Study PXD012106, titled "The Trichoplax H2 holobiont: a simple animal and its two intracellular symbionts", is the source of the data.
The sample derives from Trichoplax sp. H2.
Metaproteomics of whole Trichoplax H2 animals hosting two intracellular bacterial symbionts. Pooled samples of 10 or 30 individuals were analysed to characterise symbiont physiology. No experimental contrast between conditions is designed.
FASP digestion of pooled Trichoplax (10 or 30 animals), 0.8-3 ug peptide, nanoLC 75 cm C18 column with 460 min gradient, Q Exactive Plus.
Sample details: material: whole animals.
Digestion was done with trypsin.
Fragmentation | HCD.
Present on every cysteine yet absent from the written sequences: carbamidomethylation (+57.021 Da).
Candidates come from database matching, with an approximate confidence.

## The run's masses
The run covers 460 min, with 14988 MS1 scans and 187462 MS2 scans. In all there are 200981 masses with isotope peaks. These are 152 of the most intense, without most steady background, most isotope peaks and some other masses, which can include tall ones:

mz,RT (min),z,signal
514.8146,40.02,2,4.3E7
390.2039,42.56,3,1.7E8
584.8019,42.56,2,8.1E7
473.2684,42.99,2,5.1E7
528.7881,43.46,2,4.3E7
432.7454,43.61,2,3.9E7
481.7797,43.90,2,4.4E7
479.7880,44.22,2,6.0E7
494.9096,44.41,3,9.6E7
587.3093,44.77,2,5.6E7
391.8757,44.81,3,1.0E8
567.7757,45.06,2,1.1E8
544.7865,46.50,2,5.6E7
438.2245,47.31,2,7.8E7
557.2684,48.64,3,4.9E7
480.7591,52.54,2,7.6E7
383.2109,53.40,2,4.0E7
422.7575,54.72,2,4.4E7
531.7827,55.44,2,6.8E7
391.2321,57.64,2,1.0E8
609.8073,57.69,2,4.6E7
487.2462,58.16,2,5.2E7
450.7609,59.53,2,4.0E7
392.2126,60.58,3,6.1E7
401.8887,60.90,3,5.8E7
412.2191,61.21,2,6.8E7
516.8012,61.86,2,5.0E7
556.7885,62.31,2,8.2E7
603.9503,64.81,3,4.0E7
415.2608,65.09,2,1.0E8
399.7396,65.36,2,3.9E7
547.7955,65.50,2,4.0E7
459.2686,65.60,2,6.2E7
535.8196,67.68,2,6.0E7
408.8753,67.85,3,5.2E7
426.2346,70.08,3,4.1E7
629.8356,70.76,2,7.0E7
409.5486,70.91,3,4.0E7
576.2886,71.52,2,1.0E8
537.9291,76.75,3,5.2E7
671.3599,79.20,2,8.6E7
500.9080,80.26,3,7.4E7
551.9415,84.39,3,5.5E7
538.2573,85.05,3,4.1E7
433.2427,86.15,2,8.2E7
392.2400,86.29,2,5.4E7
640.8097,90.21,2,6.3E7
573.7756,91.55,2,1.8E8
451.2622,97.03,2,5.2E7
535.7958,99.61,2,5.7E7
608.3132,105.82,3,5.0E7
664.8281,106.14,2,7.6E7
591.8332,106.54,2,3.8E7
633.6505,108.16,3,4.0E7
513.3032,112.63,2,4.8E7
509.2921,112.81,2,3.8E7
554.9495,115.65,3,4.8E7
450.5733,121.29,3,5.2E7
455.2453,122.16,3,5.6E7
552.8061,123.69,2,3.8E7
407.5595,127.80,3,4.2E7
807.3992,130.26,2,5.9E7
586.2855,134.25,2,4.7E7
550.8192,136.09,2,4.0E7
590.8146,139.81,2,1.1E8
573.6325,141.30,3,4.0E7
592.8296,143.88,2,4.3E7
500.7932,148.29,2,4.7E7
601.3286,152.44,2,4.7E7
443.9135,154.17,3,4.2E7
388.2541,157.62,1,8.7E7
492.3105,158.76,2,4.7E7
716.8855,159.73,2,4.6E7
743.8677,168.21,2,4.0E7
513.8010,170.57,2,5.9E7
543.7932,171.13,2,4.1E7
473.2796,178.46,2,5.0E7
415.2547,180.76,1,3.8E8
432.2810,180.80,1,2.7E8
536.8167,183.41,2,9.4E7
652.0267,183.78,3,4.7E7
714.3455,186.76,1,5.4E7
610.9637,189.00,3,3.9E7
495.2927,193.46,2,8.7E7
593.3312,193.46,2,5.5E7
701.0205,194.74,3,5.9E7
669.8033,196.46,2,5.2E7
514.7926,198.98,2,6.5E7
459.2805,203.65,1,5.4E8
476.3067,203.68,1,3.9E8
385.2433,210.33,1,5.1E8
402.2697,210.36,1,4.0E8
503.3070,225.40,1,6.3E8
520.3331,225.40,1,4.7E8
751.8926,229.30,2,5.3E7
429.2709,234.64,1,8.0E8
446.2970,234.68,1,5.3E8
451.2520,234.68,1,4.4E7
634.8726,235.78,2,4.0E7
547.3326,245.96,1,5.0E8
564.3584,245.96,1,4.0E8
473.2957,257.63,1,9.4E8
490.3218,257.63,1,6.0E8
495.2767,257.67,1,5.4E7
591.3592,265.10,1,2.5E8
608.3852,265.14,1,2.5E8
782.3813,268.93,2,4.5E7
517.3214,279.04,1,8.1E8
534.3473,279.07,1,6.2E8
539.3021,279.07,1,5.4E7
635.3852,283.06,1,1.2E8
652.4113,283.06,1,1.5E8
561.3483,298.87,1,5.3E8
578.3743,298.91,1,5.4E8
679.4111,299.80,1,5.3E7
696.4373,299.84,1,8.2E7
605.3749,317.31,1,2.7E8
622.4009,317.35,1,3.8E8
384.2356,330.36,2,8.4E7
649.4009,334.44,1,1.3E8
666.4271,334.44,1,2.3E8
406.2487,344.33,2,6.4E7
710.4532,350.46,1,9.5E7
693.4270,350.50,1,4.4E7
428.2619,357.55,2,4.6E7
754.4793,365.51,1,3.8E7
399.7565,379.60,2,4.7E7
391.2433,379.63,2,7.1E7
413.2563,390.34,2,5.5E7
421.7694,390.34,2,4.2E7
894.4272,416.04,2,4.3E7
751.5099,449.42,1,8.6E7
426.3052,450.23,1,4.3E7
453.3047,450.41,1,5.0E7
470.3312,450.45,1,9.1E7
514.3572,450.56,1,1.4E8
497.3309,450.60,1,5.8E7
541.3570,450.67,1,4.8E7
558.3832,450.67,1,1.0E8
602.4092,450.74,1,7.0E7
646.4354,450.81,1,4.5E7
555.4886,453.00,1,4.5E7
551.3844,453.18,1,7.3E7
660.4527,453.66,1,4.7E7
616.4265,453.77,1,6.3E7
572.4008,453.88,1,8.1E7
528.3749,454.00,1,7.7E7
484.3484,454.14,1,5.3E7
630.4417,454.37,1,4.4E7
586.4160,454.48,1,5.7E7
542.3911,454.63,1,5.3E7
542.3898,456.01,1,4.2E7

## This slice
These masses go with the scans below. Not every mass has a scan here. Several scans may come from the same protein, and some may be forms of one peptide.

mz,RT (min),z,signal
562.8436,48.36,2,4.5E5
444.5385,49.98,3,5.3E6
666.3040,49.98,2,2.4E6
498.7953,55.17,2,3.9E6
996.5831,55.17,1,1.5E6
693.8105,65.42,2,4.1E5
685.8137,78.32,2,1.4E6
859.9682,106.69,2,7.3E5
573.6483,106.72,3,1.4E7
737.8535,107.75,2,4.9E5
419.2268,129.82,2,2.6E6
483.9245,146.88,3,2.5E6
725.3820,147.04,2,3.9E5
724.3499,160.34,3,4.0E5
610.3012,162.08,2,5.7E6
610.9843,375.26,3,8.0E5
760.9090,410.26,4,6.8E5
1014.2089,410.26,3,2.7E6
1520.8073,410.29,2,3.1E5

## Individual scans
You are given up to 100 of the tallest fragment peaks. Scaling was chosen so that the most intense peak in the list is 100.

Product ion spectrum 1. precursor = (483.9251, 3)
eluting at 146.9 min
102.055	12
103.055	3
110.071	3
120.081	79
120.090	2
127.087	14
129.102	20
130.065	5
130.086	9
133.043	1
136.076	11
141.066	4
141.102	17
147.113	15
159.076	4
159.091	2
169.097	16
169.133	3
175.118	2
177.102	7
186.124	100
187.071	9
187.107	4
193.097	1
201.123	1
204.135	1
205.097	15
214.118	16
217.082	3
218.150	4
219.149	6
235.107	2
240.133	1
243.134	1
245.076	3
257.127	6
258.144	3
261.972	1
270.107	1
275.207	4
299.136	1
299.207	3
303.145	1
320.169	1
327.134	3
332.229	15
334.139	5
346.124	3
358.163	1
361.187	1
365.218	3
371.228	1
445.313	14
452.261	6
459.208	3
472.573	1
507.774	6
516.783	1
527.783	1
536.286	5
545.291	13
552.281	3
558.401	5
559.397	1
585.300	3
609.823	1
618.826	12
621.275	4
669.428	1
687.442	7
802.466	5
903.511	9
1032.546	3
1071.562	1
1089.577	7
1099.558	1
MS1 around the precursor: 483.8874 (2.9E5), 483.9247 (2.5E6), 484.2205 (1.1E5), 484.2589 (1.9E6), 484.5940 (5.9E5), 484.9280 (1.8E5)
Proposed peptides:
1. NVFGETDEIIGKK - very high
Matched peaks: 102.06 imm(E); 120.08 imm(F); 129.10 y1-H2O; 130.09 y1-NH3; 147.11 y1; 159.08 internal GE-CO; 177.10 internal FG-CO; 186.12 a2; 187.07 internal GE; 205.10 internal FG; 214.12 b2; 217.08 internal TD; 243.13 internal EI; 245.08 internal DE; 275.21 y2; 299.21 internal IGK; 332.23 y3; 334.14 internal FGE; 346.12 internal ETD; 358.16 internal DEI; 361.19 b3; 445.31 y4; 452.26 y8++; 459.21 internal TDEI; 507.77 y9-H2O++; 516.78 y9++; 536.29 y10-H2O++; 545.29 y10++; 558.40 y5; 609.82 y11-H2O++; 618.83 y11++; 669.43 y6-H2O; 687.44 y6; 802.47 y7; 903.51 y8; 1032.55 y9; 1071.56 y10-H2O; 1089.58 y10

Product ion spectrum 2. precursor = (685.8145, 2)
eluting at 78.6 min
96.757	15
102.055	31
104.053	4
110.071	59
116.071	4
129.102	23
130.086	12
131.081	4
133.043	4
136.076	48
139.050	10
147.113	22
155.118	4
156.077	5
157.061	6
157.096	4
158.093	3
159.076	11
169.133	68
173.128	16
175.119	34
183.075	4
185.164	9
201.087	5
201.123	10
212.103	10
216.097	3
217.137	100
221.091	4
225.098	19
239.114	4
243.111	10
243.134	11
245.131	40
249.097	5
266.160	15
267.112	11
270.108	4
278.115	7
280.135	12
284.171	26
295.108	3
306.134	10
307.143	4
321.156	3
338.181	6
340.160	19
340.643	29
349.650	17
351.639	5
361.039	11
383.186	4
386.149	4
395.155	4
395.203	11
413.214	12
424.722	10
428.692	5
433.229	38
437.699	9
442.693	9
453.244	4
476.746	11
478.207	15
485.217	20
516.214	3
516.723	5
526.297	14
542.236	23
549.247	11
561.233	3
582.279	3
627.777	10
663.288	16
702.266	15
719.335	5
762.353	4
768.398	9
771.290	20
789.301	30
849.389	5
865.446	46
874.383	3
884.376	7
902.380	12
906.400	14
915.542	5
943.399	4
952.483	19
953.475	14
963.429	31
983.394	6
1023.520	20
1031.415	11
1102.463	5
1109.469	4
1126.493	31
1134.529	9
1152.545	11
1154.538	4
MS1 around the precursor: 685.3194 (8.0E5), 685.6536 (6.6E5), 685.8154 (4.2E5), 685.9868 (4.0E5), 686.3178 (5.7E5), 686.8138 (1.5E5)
Proposed peptides:
1. IMYGGSVNAGNCK - very high
Matched peaks: 104.05 imm(M); 129.10 y1-H2O; 130.09 y1-NH3; 133.04 imm(C(cam)); 136.08 imm(Y); 147.11 y1; 217.14 a2; 243.11 internal NAG; 245.13 b2; 278.12 internal YGG; 307.14 y2; 478.21 y4; 549.25 y5; 663.29 y6; 762.35 y7; 849.39 y8; 963.43 y10; 1109.47 y11-NH3; 1126.49 y11
Likely co-fragmented peptide: HSLM[+15.9949]GCSIEASPNQIEHK (3+, m/z 685.32): 225.10 b2; 284.17 y2; 338.18 b3; 413.21 y3; 485.22 b4; 526.30 y4; 542.24 b5; 702.27 b6; 768.40 y6; 789.30 b7; 865.45 y7; 902.38 b8; 952.48 y8; 1023.52 y9; 1102.46 b10

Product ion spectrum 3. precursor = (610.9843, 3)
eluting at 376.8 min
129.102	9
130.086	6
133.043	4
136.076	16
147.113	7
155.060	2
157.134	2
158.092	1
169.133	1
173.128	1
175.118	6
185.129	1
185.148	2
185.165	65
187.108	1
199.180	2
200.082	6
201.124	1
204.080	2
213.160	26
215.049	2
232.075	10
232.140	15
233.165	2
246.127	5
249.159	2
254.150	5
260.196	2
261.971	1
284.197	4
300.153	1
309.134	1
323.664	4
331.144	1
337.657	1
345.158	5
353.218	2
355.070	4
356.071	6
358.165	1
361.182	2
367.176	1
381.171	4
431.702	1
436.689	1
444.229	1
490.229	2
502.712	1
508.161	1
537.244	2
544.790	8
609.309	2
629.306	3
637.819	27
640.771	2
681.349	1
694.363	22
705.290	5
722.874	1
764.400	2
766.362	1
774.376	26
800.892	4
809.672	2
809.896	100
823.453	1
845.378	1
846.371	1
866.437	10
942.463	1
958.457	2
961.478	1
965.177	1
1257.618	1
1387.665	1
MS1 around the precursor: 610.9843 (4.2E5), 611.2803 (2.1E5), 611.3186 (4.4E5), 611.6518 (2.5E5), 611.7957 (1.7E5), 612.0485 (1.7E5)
Proposed peptides:
1. VIACIGELLSEREEGR - very high
Matched peaks: 133.04 imm(C(cam)); 157.13 internal IA-CO; 158.09 y1-NH3; 173.13 internal LS-CO; 175.12 y1; 185.13 internal IA; 185.17 a2; 201.12 internal LS; 204.08 internal AC-CO; 213.16 b2; 232.08 internal AC; 232.14 y2; 284.20 b3; 300.15 internal IGE; 323.66 y5++; 331.14 internal CIG; 345.16 internal IAC; 361.18 y3; 431.70 y7++; 444.23 b4; 490.23 y4; 544.79 y9++; 609.31 y10++; 637.82 y11++; 694.36 y12++; 774.38 y13++; 800.89 y14-H2O++; 809.90 y14++; 845.38 y7-NH3; 866.44 y15++; 958.46 y8-NH3

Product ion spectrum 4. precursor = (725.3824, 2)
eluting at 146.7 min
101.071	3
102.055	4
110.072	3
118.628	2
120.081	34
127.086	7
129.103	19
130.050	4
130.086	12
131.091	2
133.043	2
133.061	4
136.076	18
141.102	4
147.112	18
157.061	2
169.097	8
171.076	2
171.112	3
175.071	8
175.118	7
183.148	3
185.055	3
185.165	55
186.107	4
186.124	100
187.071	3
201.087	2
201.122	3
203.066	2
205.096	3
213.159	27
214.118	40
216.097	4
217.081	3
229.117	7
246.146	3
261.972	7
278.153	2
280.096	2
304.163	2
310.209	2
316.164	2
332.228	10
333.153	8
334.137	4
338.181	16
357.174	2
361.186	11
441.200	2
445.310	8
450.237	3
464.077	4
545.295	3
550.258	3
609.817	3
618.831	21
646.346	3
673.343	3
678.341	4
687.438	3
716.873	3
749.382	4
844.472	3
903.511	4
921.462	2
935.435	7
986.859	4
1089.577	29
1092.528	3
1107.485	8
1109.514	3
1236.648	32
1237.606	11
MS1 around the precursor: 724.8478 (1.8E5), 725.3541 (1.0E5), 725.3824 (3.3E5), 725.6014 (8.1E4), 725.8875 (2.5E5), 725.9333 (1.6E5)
The same neutral mass as scan 1, in a different charge state and at about the same time. Recurring here: that scan's y1, y3, y4, y6, y8, y10, y10++ and y11++.
Proposed peptides:
1. NVFGETDEIIGKK - very high
Matched peaks: 102.06 imm(E); 120.08 imm(F); 129.10 y1-H2O; 130.09 y1-NH3; 131.09 y1-NH3 iso1; 147.11 y1; 171.11 internal IG; 186.12 a2; 187.07 internal GE; 205.10 internal FG; 214.12 b2; 217.08 internal TD; 304.16 internal VFG; 332.23 y3; 334.14 internal FGE; 361.19 b3; 445.31 y4; 545.30 y10++; 609.82 y11-H2O++; 618.83 y11++; 687.44 y6; 716.87 precursor-NH3++; 903.51 y8; 1089.58 y10; 1236.65 y11

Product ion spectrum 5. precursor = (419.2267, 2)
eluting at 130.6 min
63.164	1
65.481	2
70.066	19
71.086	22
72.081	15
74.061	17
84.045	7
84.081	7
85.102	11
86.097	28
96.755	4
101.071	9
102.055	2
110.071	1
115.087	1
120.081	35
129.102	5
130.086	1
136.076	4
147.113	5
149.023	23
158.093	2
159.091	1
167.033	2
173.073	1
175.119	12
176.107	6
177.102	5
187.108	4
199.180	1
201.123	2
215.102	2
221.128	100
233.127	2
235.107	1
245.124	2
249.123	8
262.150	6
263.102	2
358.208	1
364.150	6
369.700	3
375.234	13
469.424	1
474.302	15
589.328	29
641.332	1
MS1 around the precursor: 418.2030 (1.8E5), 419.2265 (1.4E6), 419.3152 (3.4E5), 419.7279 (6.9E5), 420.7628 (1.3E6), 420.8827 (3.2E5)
Proposed peptides:
1. TFDVLSR - very high
Matched peaks: 72.08 imm(V); 74.06 a1; 86.10 imm(L/I); 120.08 imm(F); 158.09 y1-NH3; 175.12 y1; 187.11 internal DV-CO; 201.12 internal LS; 215.10 internal DV; 221.13 a2; 235.11 internal FD-CO; 245.12 y2-NH3; 249.12 b2; 262.15 y2; 263.10 internal FD; 358.21 y3-NH3; 364.15 b3; 375.23 y3; 474.30 y4; 589.33 y5

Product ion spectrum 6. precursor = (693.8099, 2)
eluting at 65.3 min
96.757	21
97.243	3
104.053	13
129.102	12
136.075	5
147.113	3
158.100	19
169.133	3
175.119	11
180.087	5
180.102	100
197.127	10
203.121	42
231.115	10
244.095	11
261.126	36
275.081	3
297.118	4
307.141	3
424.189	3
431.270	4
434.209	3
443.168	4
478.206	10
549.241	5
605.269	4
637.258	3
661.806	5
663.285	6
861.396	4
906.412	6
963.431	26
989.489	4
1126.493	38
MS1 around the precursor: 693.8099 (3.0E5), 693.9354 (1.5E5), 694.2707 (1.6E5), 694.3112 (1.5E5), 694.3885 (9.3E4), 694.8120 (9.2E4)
Relative to scan 2, this peptide measures about 15.99 Da heavier. Recurring here: that scan's y1, y2, y4, y5, y6, y10 and y11. Moved by the same mass: scan 2's b2 to 261.13.
Proposed peptides:
1. IM[+15.9949]YGGSVNAGNCK - very high
Matched peaks: 104.05 imm(M); 129.10 y1-H2O; 136.08 imm(Y); 147.11 y1; 197.13 b2-CH4SO; 261.13 b2; 307.14 y2; 424.19 b3; 478.21 y4; 549.24 y5; 605.27 y12-CH4SO++; 637.26 y12++; 661.81 precursor-CH4SO++; 663.29 y6; 906.41 y9; 963.43 y10; 1126.49 y11

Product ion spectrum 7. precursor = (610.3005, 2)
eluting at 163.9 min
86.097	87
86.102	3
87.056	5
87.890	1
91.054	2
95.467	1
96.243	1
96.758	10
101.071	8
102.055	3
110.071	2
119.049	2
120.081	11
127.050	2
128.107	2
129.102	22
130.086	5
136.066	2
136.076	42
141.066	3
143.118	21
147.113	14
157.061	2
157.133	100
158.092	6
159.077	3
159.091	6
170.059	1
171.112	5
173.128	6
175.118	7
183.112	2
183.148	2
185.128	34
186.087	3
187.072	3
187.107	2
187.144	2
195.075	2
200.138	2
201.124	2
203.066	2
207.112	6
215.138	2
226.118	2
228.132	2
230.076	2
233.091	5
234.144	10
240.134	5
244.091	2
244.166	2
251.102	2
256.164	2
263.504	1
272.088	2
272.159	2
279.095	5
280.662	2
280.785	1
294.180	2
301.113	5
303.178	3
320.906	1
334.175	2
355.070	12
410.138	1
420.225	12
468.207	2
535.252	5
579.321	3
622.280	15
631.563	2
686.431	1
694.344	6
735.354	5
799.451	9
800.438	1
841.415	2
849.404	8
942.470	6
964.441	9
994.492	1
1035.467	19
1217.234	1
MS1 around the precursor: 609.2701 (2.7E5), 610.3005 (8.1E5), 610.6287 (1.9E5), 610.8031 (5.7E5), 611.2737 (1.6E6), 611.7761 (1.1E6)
Proposed peptides:
1. AIADNISDWSK - very high
Matched peaks: 86.10 imm(L/I); 87.06 imm(N); 129.10 y1-H2O; 130.09 y1-NH3; 147.11 y1; 157.13 a2; 159.08 internal AD-CO; 159.09 imm(W); 173.13 internal IS-CO; 183.11 internal IS-H2O; 185.13 b2; 187.07 internal AD; 200.14 internal NI-CO; 201.12 internal IS; 203.07 internal SD; 228.13 internal NI; 230.08 internal DN; 234.14 y2; 256.16 b3; 301.11 internal ADN; 420.23 y3; 468.21 b5-NH3; 535.25 y4; 622.28 y5; 735.35 y6; 849.40 y7; 964.44 y8; 1035.47 y9

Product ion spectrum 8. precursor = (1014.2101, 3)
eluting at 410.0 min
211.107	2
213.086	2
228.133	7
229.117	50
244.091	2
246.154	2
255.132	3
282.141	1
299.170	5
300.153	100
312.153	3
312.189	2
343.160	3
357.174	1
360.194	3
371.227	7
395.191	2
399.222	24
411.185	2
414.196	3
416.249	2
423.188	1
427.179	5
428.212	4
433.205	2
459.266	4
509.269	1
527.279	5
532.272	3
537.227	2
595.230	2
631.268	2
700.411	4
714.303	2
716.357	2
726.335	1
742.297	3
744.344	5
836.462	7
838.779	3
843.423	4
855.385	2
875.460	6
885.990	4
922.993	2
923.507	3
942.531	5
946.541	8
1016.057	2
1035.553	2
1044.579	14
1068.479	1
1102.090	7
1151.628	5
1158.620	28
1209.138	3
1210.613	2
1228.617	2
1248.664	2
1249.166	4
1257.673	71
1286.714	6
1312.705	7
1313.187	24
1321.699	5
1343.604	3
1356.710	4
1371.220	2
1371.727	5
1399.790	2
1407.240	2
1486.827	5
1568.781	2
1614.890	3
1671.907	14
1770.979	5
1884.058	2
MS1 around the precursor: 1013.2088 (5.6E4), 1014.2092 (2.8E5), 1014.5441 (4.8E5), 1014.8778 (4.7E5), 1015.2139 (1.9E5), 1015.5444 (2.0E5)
Proposed peptides:
1. DLAVQPDVDGFLVGGASLKPDFVQIVNAR - very high
Matched peaks: 211.11 b2-H2O; 213.09 internal PD; 228.13 internal VQ; 229.12 b2; 246.15 y2; 282.14 b3-H2O; 299.17 internal AVQ; 300.15 b3; 312.15 internal PDV; 360.19 y3; 371.23 a4; 399.22 b4; 427.18 internal PDVD; 433.21 internal DGFL; 459.27 y4; 509.27 b5-H2O; 527.28 b5; 631.27 internal PDVDGF; 700.41 y6; 836.46 y16++; 885.99 y17++; 942.53 y18++; 946.54 y8; 1044.58 y20++; 1102.09 y21++; 1151.63 y22++; 1158.62 y10; 1209.14 y23++; 1248.66 y24-H2O++; 1249.17 y24-H2O++ iso1; 1257.67 y24++; 1286.71 y11; 1313.19 y25-NH3++; 1321.70 y25++; 1371.22 y26++; 1371.73 y26++ iso1; 1399.79 y12; 1486.83 y13; 1614.89 y15; 1671.91 y16; 1770.98 y17; 1884.06 y18

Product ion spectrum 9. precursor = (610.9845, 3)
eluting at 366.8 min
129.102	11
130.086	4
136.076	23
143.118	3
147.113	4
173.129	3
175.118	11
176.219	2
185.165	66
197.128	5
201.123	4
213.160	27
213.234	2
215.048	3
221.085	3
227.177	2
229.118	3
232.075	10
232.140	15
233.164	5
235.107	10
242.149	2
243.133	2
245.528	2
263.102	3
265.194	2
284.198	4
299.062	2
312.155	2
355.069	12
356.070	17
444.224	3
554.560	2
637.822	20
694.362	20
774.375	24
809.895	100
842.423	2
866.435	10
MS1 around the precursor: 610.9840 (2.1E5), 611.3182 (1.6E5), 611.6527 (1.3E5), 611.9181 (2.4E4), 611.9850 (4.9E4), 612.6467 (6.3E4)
The same precursor as scan 3, but 10 min earlier. The peaks in common include scan 3's b4, y1, y2, y11++, y12++, y13++, y14++ and y15++.
Proposed peptides:
1. VIACIGELLSEREEGR - high
Matched peaks: 173.13 internal LS-CO; 175.12 y1; 185.17 a2; 201.12 internal LS; 213.16 b2; 227.18 internal LL; 232.08 internal AC; 232.14 y2; 243.13 internal EL; 284.20 b3; 444.22 b4; 637.82 y11++; 694.36 y12++; 774.38 y13++; 809.90 y14++; 866.44 y15++

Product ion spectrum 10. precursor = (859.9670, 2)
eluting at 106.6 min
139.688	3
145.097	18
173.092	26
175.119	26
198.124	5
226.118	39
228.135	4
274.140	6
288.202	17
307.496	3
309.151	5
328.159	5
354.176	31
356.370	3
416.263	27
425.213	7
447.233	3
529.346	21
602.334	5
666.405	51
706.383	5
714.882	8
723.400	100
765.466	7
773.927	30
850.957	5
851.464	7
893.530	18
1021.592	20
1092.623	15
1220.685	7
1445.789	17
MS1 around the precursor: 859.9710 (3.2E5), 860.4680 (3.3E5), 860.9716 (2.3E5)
Proposed peptides:
1. TATPQQAQQVHLQLR - very high
Matched peaks: 145.10 a2; 173.09 b2; 175.12 y1; 198.12 internal PQ-CO; 226.12 internal PQ; 228.14 internal QV; 274.14 b3; 288.20 y2; 328.16 internal QQA; 354.18 internal PQQ; 416.26 y3; 425.21 internal PQQA; 529.35 y4; 602.33 y10-NH3++; 666.41 y5; 714.88 y12-NH3++; 723.40 y12++; 765.47 y6; 773.93 y13++; 850.96 precursor-H2O++; 851.46 precursor-NH3++; 893.53 y7; 1021.59 y8; 1092.62 y9; 1220.69 y10; 1445.79 y12

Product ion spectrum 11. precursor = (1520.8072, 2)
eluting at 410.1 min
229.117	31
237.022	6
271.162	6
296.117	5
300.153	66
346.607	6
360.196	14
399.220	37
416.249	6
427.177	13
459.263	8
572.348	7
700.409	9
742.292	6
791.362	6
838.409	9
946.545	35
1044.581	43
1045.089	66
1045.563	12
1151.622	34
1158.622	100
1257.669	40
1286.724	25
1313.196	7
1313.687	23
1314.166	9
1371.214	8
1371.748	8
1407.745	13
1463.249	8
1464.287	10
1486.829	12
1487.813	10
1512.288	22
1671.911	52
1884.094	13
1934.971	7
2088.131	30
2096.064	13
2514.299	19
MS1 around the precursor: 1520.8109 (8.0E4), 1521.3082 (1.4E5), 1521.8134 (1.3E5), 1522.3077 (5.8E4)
The same neutral mass as scan 8, in a different charge state and at about the same time. The peaks in common include scan 8's y11, y13, y16, y18, y20++, y22++, y24++ and y26++.
Proposed peptides:
1. DLAVQPDVDGFLVGGASLKPDFVQIVNAR - very high
Matched peaks: 229.12 b2; 300.15 b3; 360.20 y3; 399.22 b4; 427.18 internal PDVD; 459.26 y4; 572.35 y5; 700.41 y6; 946.55 y8; 1044.58 y20++; 1045.09 y20++ iso1; 1151.62 y22++; 1158.62 y10; 1257.67 y24++; 1286.72 y11; 1313.20 y25-NH3++; 1313.69 y25-NH3++ iso1; 1371.21 y26++; 1486.83 y13; 1512.29 precursor-NH3++; 1671.91 y16; 1884.09 y18; 2088.13 y20; 2514.30 y24

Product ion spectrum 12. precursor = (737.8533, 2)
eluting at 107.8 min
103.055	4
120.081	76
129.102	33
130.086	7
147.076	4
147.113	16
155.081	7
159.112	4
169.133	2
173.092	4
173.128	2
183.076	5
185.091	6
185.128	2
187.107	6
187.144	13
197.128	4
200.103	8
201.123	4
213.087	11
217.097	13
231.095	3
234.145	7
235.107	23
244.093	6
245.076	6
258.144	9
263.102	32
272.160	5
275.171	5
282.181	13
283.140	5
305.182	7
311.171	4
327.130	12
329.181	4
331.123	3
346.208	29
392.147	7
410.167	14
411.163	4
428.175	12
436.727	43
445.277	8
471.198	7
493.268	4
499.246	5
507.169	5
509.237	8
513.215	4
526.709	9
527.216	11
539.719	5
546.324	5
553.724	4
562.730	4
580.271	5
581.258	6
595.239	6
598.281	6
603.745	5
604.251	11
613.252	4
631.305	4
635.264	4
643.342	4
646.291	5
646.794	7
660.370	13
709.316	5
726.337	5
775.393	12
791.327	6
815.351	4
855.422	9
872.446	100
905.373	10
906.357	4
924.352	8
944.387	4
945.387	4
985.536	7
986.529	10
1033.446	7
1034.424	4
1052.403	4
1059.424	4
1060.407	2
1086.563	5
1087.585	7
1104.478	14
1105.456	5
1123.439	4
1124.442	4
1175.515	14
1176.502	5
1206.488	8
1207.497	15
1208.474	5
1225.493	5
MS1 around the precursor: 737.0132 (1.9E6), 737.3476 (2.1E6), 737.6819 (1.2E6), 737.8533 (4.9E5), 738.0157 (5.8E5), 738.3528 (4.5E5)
Proposed peptides:
1. VSIAAQNCYYASK - high
Matched peaks: 129.10 y1-H2O; 130.09 y1-NH3; 147.11 y1; 159.11 a2; 187.11 b2; 234.15 y2; 282.18 b3-H2O; 305.18 y3; 631.31 y5; 905.37 y7; 1033.45 y8; 1104.48 y9; 1175.52 y10
Likely co-fragmented peptide: FDEDKSSDQATLPDNTVAQK (3+, m/z 737.01): 263.10 b2; 275.17 y2; 346.21 y3; 392.15 b3; 445.28 y4; 507.17 b4; 546.32 y5; 635.26 b5; 660.37 y6; 775.39 y7; 872.45 y8; 924.35 b8; 985.54 y9

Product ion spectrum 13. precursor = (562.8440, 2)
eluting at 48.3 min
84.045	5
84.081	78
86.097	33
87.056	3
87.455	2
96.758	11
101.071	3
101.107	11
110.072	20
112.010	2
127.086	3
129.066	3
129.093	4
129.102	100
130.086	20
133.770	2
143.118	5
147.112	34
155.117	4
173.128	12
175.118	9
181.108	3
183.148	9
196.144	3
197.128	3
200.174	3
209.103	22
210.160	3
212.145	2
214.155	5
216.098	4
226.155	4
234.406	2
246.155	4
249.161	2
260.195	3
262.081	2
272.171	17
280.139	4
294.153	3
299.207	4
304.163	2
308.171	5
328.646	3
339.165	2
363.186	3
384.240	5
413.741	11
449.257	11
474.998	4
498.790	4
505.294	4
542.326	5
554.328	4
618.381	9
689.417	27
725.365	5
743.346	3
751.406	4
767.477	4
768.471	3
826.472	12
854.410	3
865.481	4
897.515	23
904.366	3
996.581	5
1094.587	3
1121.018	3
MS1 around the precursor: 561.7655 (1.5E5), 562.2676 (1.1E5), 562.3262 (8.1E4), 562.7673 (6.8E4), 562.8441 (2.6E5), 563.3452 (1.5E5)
Proposed peptides:
1. KVAHALTSGLK - very high
Matched peaks: 84.08 imm(K-NH3); 86.10 imm(L/I); 101.11 a1; 110.07 imm(H); 129.10 y1-H2O; 130.09 y1-NH3; 147.11 y1; 200.17 a2; 210.16 b2-H2O; 260.20 y2; 280.14 internal AHA; 299.21 b3; 308.17 internal VAH; 413.74 y8++; 449.26 y9++; 498.79 y10++; 505.29 y5; 554.33 precursor-NH3++; 618.38 y6; 689.42 y7; 826.47 y8; 865.48 b9; 897.52 y9; 996.58 y10

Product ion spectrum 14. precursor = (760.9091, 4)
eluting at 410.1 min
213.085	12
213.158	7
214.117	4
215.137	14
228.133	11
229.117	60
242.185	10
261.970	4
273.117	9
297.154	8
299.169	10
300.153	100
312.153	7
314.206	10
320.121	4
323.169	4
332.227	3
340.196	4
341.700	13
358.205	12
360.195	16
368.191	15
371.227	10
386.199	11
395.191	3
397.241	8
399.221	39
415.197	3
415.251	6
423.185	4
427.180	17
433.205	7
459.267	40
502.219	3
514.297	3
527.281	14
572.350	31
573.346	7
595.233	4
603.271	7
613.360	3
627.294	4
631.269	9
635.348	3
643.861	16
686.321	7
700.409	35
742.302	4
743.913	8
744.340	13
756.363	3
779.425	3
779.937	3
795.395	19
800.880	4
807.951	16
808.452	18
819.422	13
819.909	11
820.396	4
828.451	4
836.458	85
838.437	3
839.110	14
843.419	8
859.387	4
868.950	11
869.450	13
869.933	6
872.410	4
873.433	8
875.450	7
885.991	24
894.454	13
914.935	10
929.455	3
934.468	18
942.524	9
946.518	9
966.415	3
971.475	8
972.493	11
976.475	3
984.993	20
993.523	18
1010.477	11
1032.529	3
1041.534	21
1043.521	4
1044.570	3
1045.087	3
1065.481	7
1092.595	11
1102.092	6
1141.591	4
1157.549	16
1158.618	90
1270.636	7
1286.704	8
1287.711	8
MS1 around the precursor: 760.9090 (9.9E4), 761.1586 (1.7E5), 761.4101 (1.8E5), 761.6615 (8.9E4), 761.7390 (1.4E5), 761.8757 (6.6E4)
Same neutral mass as scan 8, in a different charge state and at about the same time. The peaks in common include that scan's y6, y10, y11, y16++, y17++, y18++, y20++ and y21++.
Proposed peptides:
1. DLAVQPDVDGFLVGGASLKPDFVQIVNAR - very high
Matched peaks: 213.09 internal PD; 213.16 internal LV; 214.12 internal VN; 228.13 internal VQ; 229.12 b2; 242.19 internal LK; 273.12 internal GGAS; 299.17 internal AVQ; 300.15 b3; 312.15 internal PDV; 320.12 internal DGF; 360.20 y3; 371.23 a4; 399.22 b4; 427.18 internal PDVD; 433.21 internal DGFL; 459.27 y4; 527.28 b5; 572.35 y5; 631.27 internal PDVDGF; 635.35 y11-NH3++; 643.86 y11++; 700.41 y6; 743.91 y13++; 779.43 y14++; 807.95 y15++; 808.45 y15++ iso1; 836.46 y16++; 838.44 b8; 885.99 y17++; 942.52 y18++; 1010.48 b10; 1044.57 y20++; 1102.09 y21++; 1141.59 y10-NH3; 1157.55 b11; 1158.62 y10; 1270.64 b12; 1286.70 y11; 1287.71 y11 iso1

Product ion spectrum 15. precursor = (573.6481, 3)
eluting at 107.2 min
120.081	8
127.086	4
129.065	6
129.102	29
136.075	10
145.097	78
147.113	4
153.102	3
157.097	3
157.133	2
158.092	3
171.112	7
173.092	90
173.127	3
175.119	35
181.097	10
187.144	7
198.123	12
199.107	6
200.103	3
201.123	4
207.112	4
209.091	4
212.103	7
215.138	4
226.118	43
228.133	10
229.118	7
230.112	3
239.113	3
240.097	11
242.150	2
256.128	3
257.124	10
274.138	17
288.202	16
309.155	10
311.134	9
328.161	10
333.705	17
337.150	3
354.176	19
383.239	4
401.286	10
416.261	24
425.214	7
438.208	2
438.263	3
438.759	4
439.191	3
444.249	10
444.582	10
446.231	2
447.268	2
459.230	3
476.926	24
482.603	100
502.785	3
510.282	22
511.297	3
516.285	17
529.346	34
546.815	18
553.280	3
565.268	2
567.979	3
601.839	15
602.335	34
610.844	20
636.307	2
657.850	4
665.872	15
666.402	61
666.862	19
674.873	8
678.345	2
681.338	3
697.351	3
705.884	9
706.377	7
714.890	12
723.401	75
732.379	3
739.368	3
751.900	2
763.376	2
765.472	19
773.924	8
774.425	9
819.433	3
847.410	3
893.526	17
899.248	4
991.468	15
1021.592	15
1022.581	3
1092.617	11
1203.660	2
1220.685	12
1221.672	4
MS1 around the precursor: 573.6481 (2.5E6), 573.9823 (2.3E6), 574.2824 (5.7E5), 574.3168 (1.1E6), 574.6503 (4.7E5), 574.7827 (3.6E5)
The same neutral mass as scan 10, at another charge. Shared peaks include that scan's y5, y6, y7, y8, y9, y10, y12++ and y13++.
Proposed peptides:
1. TATPQQAQQVHLQLR - very high
Matched peaks: 145.10 a2; 158.09 y1-NH3; 171.11 internal TP-CO; 173.09 b2; 175.12 y1; 181.10 internal TP-H2O; 198.12 internal PQ-CO; 199.11 internal TP; 200.10 internal QA; 226.12 internal PQ; 228.13 internal QV; 242.15 internal LQ; 256.13 b3-H2O; 257.12 internal QQ; 274.14 b3; 288.20 y2; 328.16 internal QQA; 333.71 y5++; 354.18 internal PQQ; 383.24 y6++; 416.26 y3; 425.21 internal PQQA; 438.76 y7-NH3++; 447.27 y7++; 482.60 y12+++; 502.79 y8-NH3++; 511.30 y8++; 516.29 y13+++; 529.35 y4; 546.82 y9++; 602.34 y10-NH3++; 610.84 y10++; 666.40 y5; 674.87 y11++; 714.89 y12-NH3++; 723.40 y12++; 765.47 y6; 773.92 y13++; 774.43 y13++ iso1; 893.53 y7; 1021.59 y8; 1092.62 y9; 1203.66 y10-NH3; 1220.69 y10

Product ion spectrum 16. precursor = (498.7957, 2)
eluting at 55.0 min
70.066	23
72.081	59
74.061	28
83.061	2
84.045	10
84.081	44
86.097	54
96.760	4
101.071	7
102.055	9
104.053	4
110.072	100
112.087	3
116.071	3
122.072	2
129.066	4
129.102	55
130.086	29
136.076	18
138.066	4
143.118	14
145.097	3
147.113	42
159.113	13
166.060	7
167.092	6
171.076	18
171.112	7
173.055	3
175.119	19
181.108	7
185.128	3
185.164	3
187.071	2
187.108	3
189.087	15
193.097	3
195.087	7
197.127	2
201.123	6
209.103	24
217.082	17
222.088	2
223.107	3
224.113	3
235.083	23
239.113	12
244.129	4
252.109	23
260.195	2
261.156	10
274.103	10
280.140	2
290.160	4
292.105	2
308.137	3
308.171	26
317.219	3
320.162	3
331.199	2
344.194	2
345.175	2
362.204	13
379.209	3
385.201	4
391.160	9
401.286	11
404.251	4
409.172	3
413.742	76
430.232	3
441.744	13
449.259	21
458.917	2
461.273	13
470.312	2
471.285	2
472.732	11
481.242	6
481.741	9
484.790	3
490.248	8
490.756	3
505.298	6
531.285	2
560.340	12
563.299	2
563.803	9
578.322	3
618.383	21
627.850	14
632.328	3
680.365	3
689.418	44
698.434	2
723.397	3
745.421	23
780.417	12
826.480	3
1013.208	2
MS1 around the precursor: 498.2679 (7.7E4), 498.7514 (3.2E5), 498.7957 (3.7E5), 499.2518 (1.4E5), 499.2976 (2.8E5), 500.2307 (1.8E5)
Compared with scan 13, the neutral mass is about 128.10 Da lighter. Shared peaks include that scan's y1, y2, y5, y6, y7, y8, y8++ and y9++. Shifted by that mass: scan 13's b3 to 171.11 (b2 here).
Proposed peptides:
1. VAHALTSGLK - very high
Matched peaks: 72.08 imm(V); 74.06 imm(T); 84.08 imm(K-NH3); 86.10 imm(L/I); 110.07 imm(H); 129.10 y1-H2O; 130.09 y1-NH3; 143.12 a2; 147.11 y1; 171.08 internal TS-H2O; 171.11 b2; 181.11 internal AH-CO; 185.13 internal AL; 189.09 internal TS; 209.10 internal AH; 260.20 y2; 280.14 internal AHA; 290.16 b3-H2O; 308.17 b3; 317.22 y3; 379.21 b4; 404.25 y4; 413.74 y8++; 449.26 y9++; 505.30 y5; 618.38 y6; 680.37 b7; 689.42 y7; 826.48 y8
Likely co-fragmented peptide: TDGYVVTNK (2+, m/z 498.75): 217.08 b2; 261.16 y2; 274.10 b3; 362.20 y3; 461.27 y4; 560.34 y5; 723.40 y6

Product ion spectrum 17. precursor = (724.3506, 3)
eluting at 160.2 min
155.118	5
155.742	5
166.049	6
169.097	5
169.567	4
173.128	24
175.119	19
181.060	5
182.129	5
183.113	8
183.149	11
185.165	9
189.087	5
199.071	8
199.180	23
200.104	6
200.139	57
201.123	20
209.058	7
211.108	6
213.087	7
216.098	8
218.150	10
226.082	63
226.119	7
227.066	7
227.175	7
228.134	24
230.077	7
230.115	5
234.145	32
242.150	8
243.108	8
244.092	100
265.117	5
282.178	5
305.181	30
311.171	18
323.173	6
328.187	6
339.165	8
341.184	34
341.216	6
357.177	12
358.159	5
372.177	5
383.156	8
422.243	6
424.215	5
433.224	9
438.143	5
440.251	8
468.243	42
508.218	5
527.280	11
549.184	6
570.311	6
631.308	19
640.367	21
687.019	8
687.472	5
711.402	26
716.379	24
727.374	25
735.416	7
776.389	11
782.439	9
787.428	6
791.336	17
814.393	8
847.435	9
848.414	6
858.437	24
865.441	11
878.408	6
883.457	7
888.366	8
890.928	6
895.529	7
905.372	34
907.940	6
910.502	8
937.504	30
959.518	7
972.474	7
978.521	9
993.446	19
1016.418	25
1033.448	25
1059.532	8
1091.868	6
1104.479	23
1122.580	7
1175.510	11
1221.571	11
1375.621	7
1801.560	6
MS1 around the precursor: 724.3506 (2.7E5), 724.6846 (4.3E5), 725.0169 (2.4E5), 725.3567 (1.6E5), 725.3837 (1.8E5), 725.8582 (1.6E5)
Compared with scan 12, the neutral mass is about 696.34 Da heavier. Recurring here: scan 12's y2, y3, y5, y7, y8, y9 and y10. Shifted by that mass: scan 12's b2 to 883.46 (b8 here).
Proposed peptides:
1. ENLPDKVSIAAQNCYYASK - very high
Matched peaks: 216.10 a2; 226.08 b2-H2O; 227.07 b2-NH3; 234.15 y2; 244.09 b2; 305.18 y3; 339.17 b3-H2O; 341.18 internal PDK; 357.18 b3; 433.22 b8-H2O++; 438.14 internal NCY; 440.25 internal PDKV; 468.24 y4; 508.22 y8-H2O++; 527.28 internal PDKVS; 631.31 y5; 640.37 internal PDKVSI; 791.34 y6; 865.44 b8-H2O; 883.46 b8; 888.37 y7-NH3; 905.37 y7; 907.94 y16++; 978.52 b9-H2O; 1016.42 y8-NH3; 1033.45 y8; 1104.48 y9; 1175.51 y10; 1375.62 y12

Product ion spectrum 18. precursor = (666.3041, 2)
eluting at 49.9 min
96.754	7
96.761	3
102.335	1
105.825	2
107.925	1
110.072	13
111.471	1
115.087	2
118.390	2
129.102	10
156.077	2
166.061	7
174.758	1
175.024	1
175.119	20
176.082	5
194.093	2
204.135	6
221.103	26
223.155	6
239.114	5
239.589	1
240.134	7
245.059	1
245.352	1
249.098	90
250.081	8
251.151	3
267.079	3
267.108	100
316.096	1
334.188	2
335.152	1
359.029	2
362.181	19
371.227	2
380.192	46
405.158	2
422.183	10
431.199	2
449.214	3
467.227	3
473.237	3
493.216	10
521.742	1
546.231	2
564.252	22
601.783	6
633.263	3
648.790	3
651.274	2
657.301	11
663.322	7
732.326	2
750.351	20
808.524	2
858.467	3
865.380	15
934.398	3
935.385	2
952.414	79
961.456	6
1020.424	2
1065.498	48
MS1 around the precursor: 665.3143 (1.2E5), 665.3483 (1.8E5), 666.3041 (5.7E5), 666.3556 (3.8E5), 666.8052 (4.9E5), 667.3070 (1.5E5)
Proposed peptides:
1. EHISDSVAASCR - very high
Matched peaks: 110.07 imm(H); 175.12 y1; 223.16 internal HI-CO; 239.11 a2; 249.10 b2-H2O; 251.15 internal HI; 267.11 b2; 335.15 y2; 362.18 b3-H2O; 380.19 b3; 405.16 y3-NH3; 422.18 y3; 449.21 b4-H2O; 467.23 b4; 493.22 y4; 564.25 y5; 601.78 y11++; 651.27 b6-H2O; 657.30 precursor-H2O++; 663.32 y6; 750.35 y7; 865.38 y8; 934.40 y9-H2O; 935.39 y9-NH3; 952.41 y9; 1065.50 y10

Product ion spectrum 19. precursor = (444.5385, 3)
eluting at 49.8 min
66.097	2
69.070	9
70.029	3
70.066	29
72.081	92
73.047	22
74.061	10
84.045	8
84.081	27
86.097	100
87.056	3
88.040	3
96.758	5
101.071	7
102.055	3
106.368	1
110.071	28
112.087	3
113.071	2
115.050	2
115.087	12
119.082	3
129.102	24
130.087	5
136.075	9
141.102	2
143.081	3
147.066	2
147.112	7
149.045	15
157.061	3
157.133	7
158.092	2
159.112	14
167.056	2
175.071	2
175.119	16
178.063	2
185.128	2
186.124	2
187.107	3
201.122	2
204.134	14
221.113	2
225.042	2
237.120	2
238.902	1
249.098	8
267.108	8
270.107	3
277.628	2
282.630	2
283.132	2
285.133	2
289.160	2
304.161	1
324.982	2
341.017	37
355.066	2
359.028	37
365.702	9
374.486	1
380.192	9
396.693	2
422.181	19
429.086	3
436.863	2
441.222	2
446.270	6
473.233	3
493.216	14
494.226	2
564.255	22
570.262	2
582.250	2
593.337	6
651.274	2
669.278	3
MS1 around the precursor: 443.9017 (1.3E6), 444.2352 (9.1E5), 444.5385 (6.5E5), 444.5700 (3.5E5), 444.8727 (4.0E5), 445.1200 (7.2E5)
The same neutral mass as scan 18, at another charge and at about the same time. Shared peaks include that scan's b2, b3, y1, y3, y4 and y5.
Proposed peptides:
1. EHISDSVAASCR - very high
Matched peaks: 72.08 imm(V); 84.05 imm(E-H2O); 86.10 imm(L/I); 88.04 imm(D); 102.06 a1; 110.07 imm(H); 112.09 imm(R-NH3); 115.09 internal AA-CO; 143.08 internal AA; 158.09 y1-NH3; 159.11 internal SV-CO; 175.12 y1; 187.11 internal SV; 201.12 internal IS; 249.10 b2-H2O; 267.11 b2; 282.63 y5++; 380.19 b3; 422.18 y3; 493.22 y4; 564.26 y5; 582.25 b5; 651.27 b6-H2O; 669.28 b6

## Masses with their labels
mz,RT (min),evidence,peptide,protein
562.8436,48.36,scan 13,KVAHALTSGLK,Triosephosphate isomerase (B3SCI7)
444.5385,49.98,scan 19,EHISDSVAASCR,Triosephosphate isomerase (B3SCI7)
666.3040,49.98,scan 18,EHISDSVAASCR,Triosephosphate isomerase (B3SCI7)
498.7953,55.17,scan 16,VAHALTSGLK,Triosephosphate isomerase (B3SCI7)
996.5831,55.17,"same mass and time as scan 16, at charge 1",VAHALTSGLK,Triosephosphate isomerase (B3SCI7)
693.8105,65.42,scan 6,IM[+15.9949]YGGSVNAGNCK,Triosephosphate isomerase (B3SCI7)
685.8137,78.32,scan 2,IMYGGSVNAGNCK,Triosephosphate isomerase (B3SCI7)
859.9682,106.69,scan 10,TATPQQAQQVHLQLR,Triosephosphate isomerase (B3SCI7)
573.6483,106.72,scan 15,TATPQQAQQVHLQLR,Triosephosphate isomerase (B3SCI7)
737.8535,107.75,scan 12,VSIAAQNCYYASK,Triosephosphate isomerase (B3SCI7)
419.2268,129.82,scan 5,TFDVLSR,Triosephosphate isomerase (B3SCI7)
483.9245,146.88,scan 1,NVFGETDEIIGKK,Triosephosphate isomerase (B3SCI7)
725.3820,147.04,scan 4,NVFGETDEIIGKK,Triosephosphate isomerase (B3SCI7)
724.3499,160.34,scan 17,ENLPDKVSIAAQNCYYASK,Triosephosphate isomerase (B3SCI7)
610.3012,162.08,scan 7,AIADNISDWSK,Triosephosphate isomerase (B3SCI7)
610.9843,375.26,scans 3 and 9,VIACIGELLSEREEGR,Triosephosphate isomerase (B3SCI7)
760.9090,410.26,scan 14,DLAVQPDVDGFLVGGASLKPDFVQIVNAR,Triosephosphate isomerase (B3SCI7)
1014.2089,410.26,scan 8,DLAVQPDVDGFLVGGASLKPDFVQIVNAR,Triosephosphate isomerase (B3SCI7)
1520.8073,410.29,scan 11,DLAVQPDVDGFLVGGASLKPDFVQIVNAR,Triosephosphate isomerase (B3SCI7)

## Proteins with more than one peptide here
- Scans 1, 2, 3, 4, 5, 6, 7, 8, 9, 10, 11, 12, 13, 14, 15, 16, 17, 18 and 19: 12 peptides of Triosephosphate isomerase (TRIADDRAFT_38509, B3SCI7, Trichoplax adhaerens). These scans cover residues 53-71, 100-145, 149-159, 175-189 and 194-247 of its 248 residues.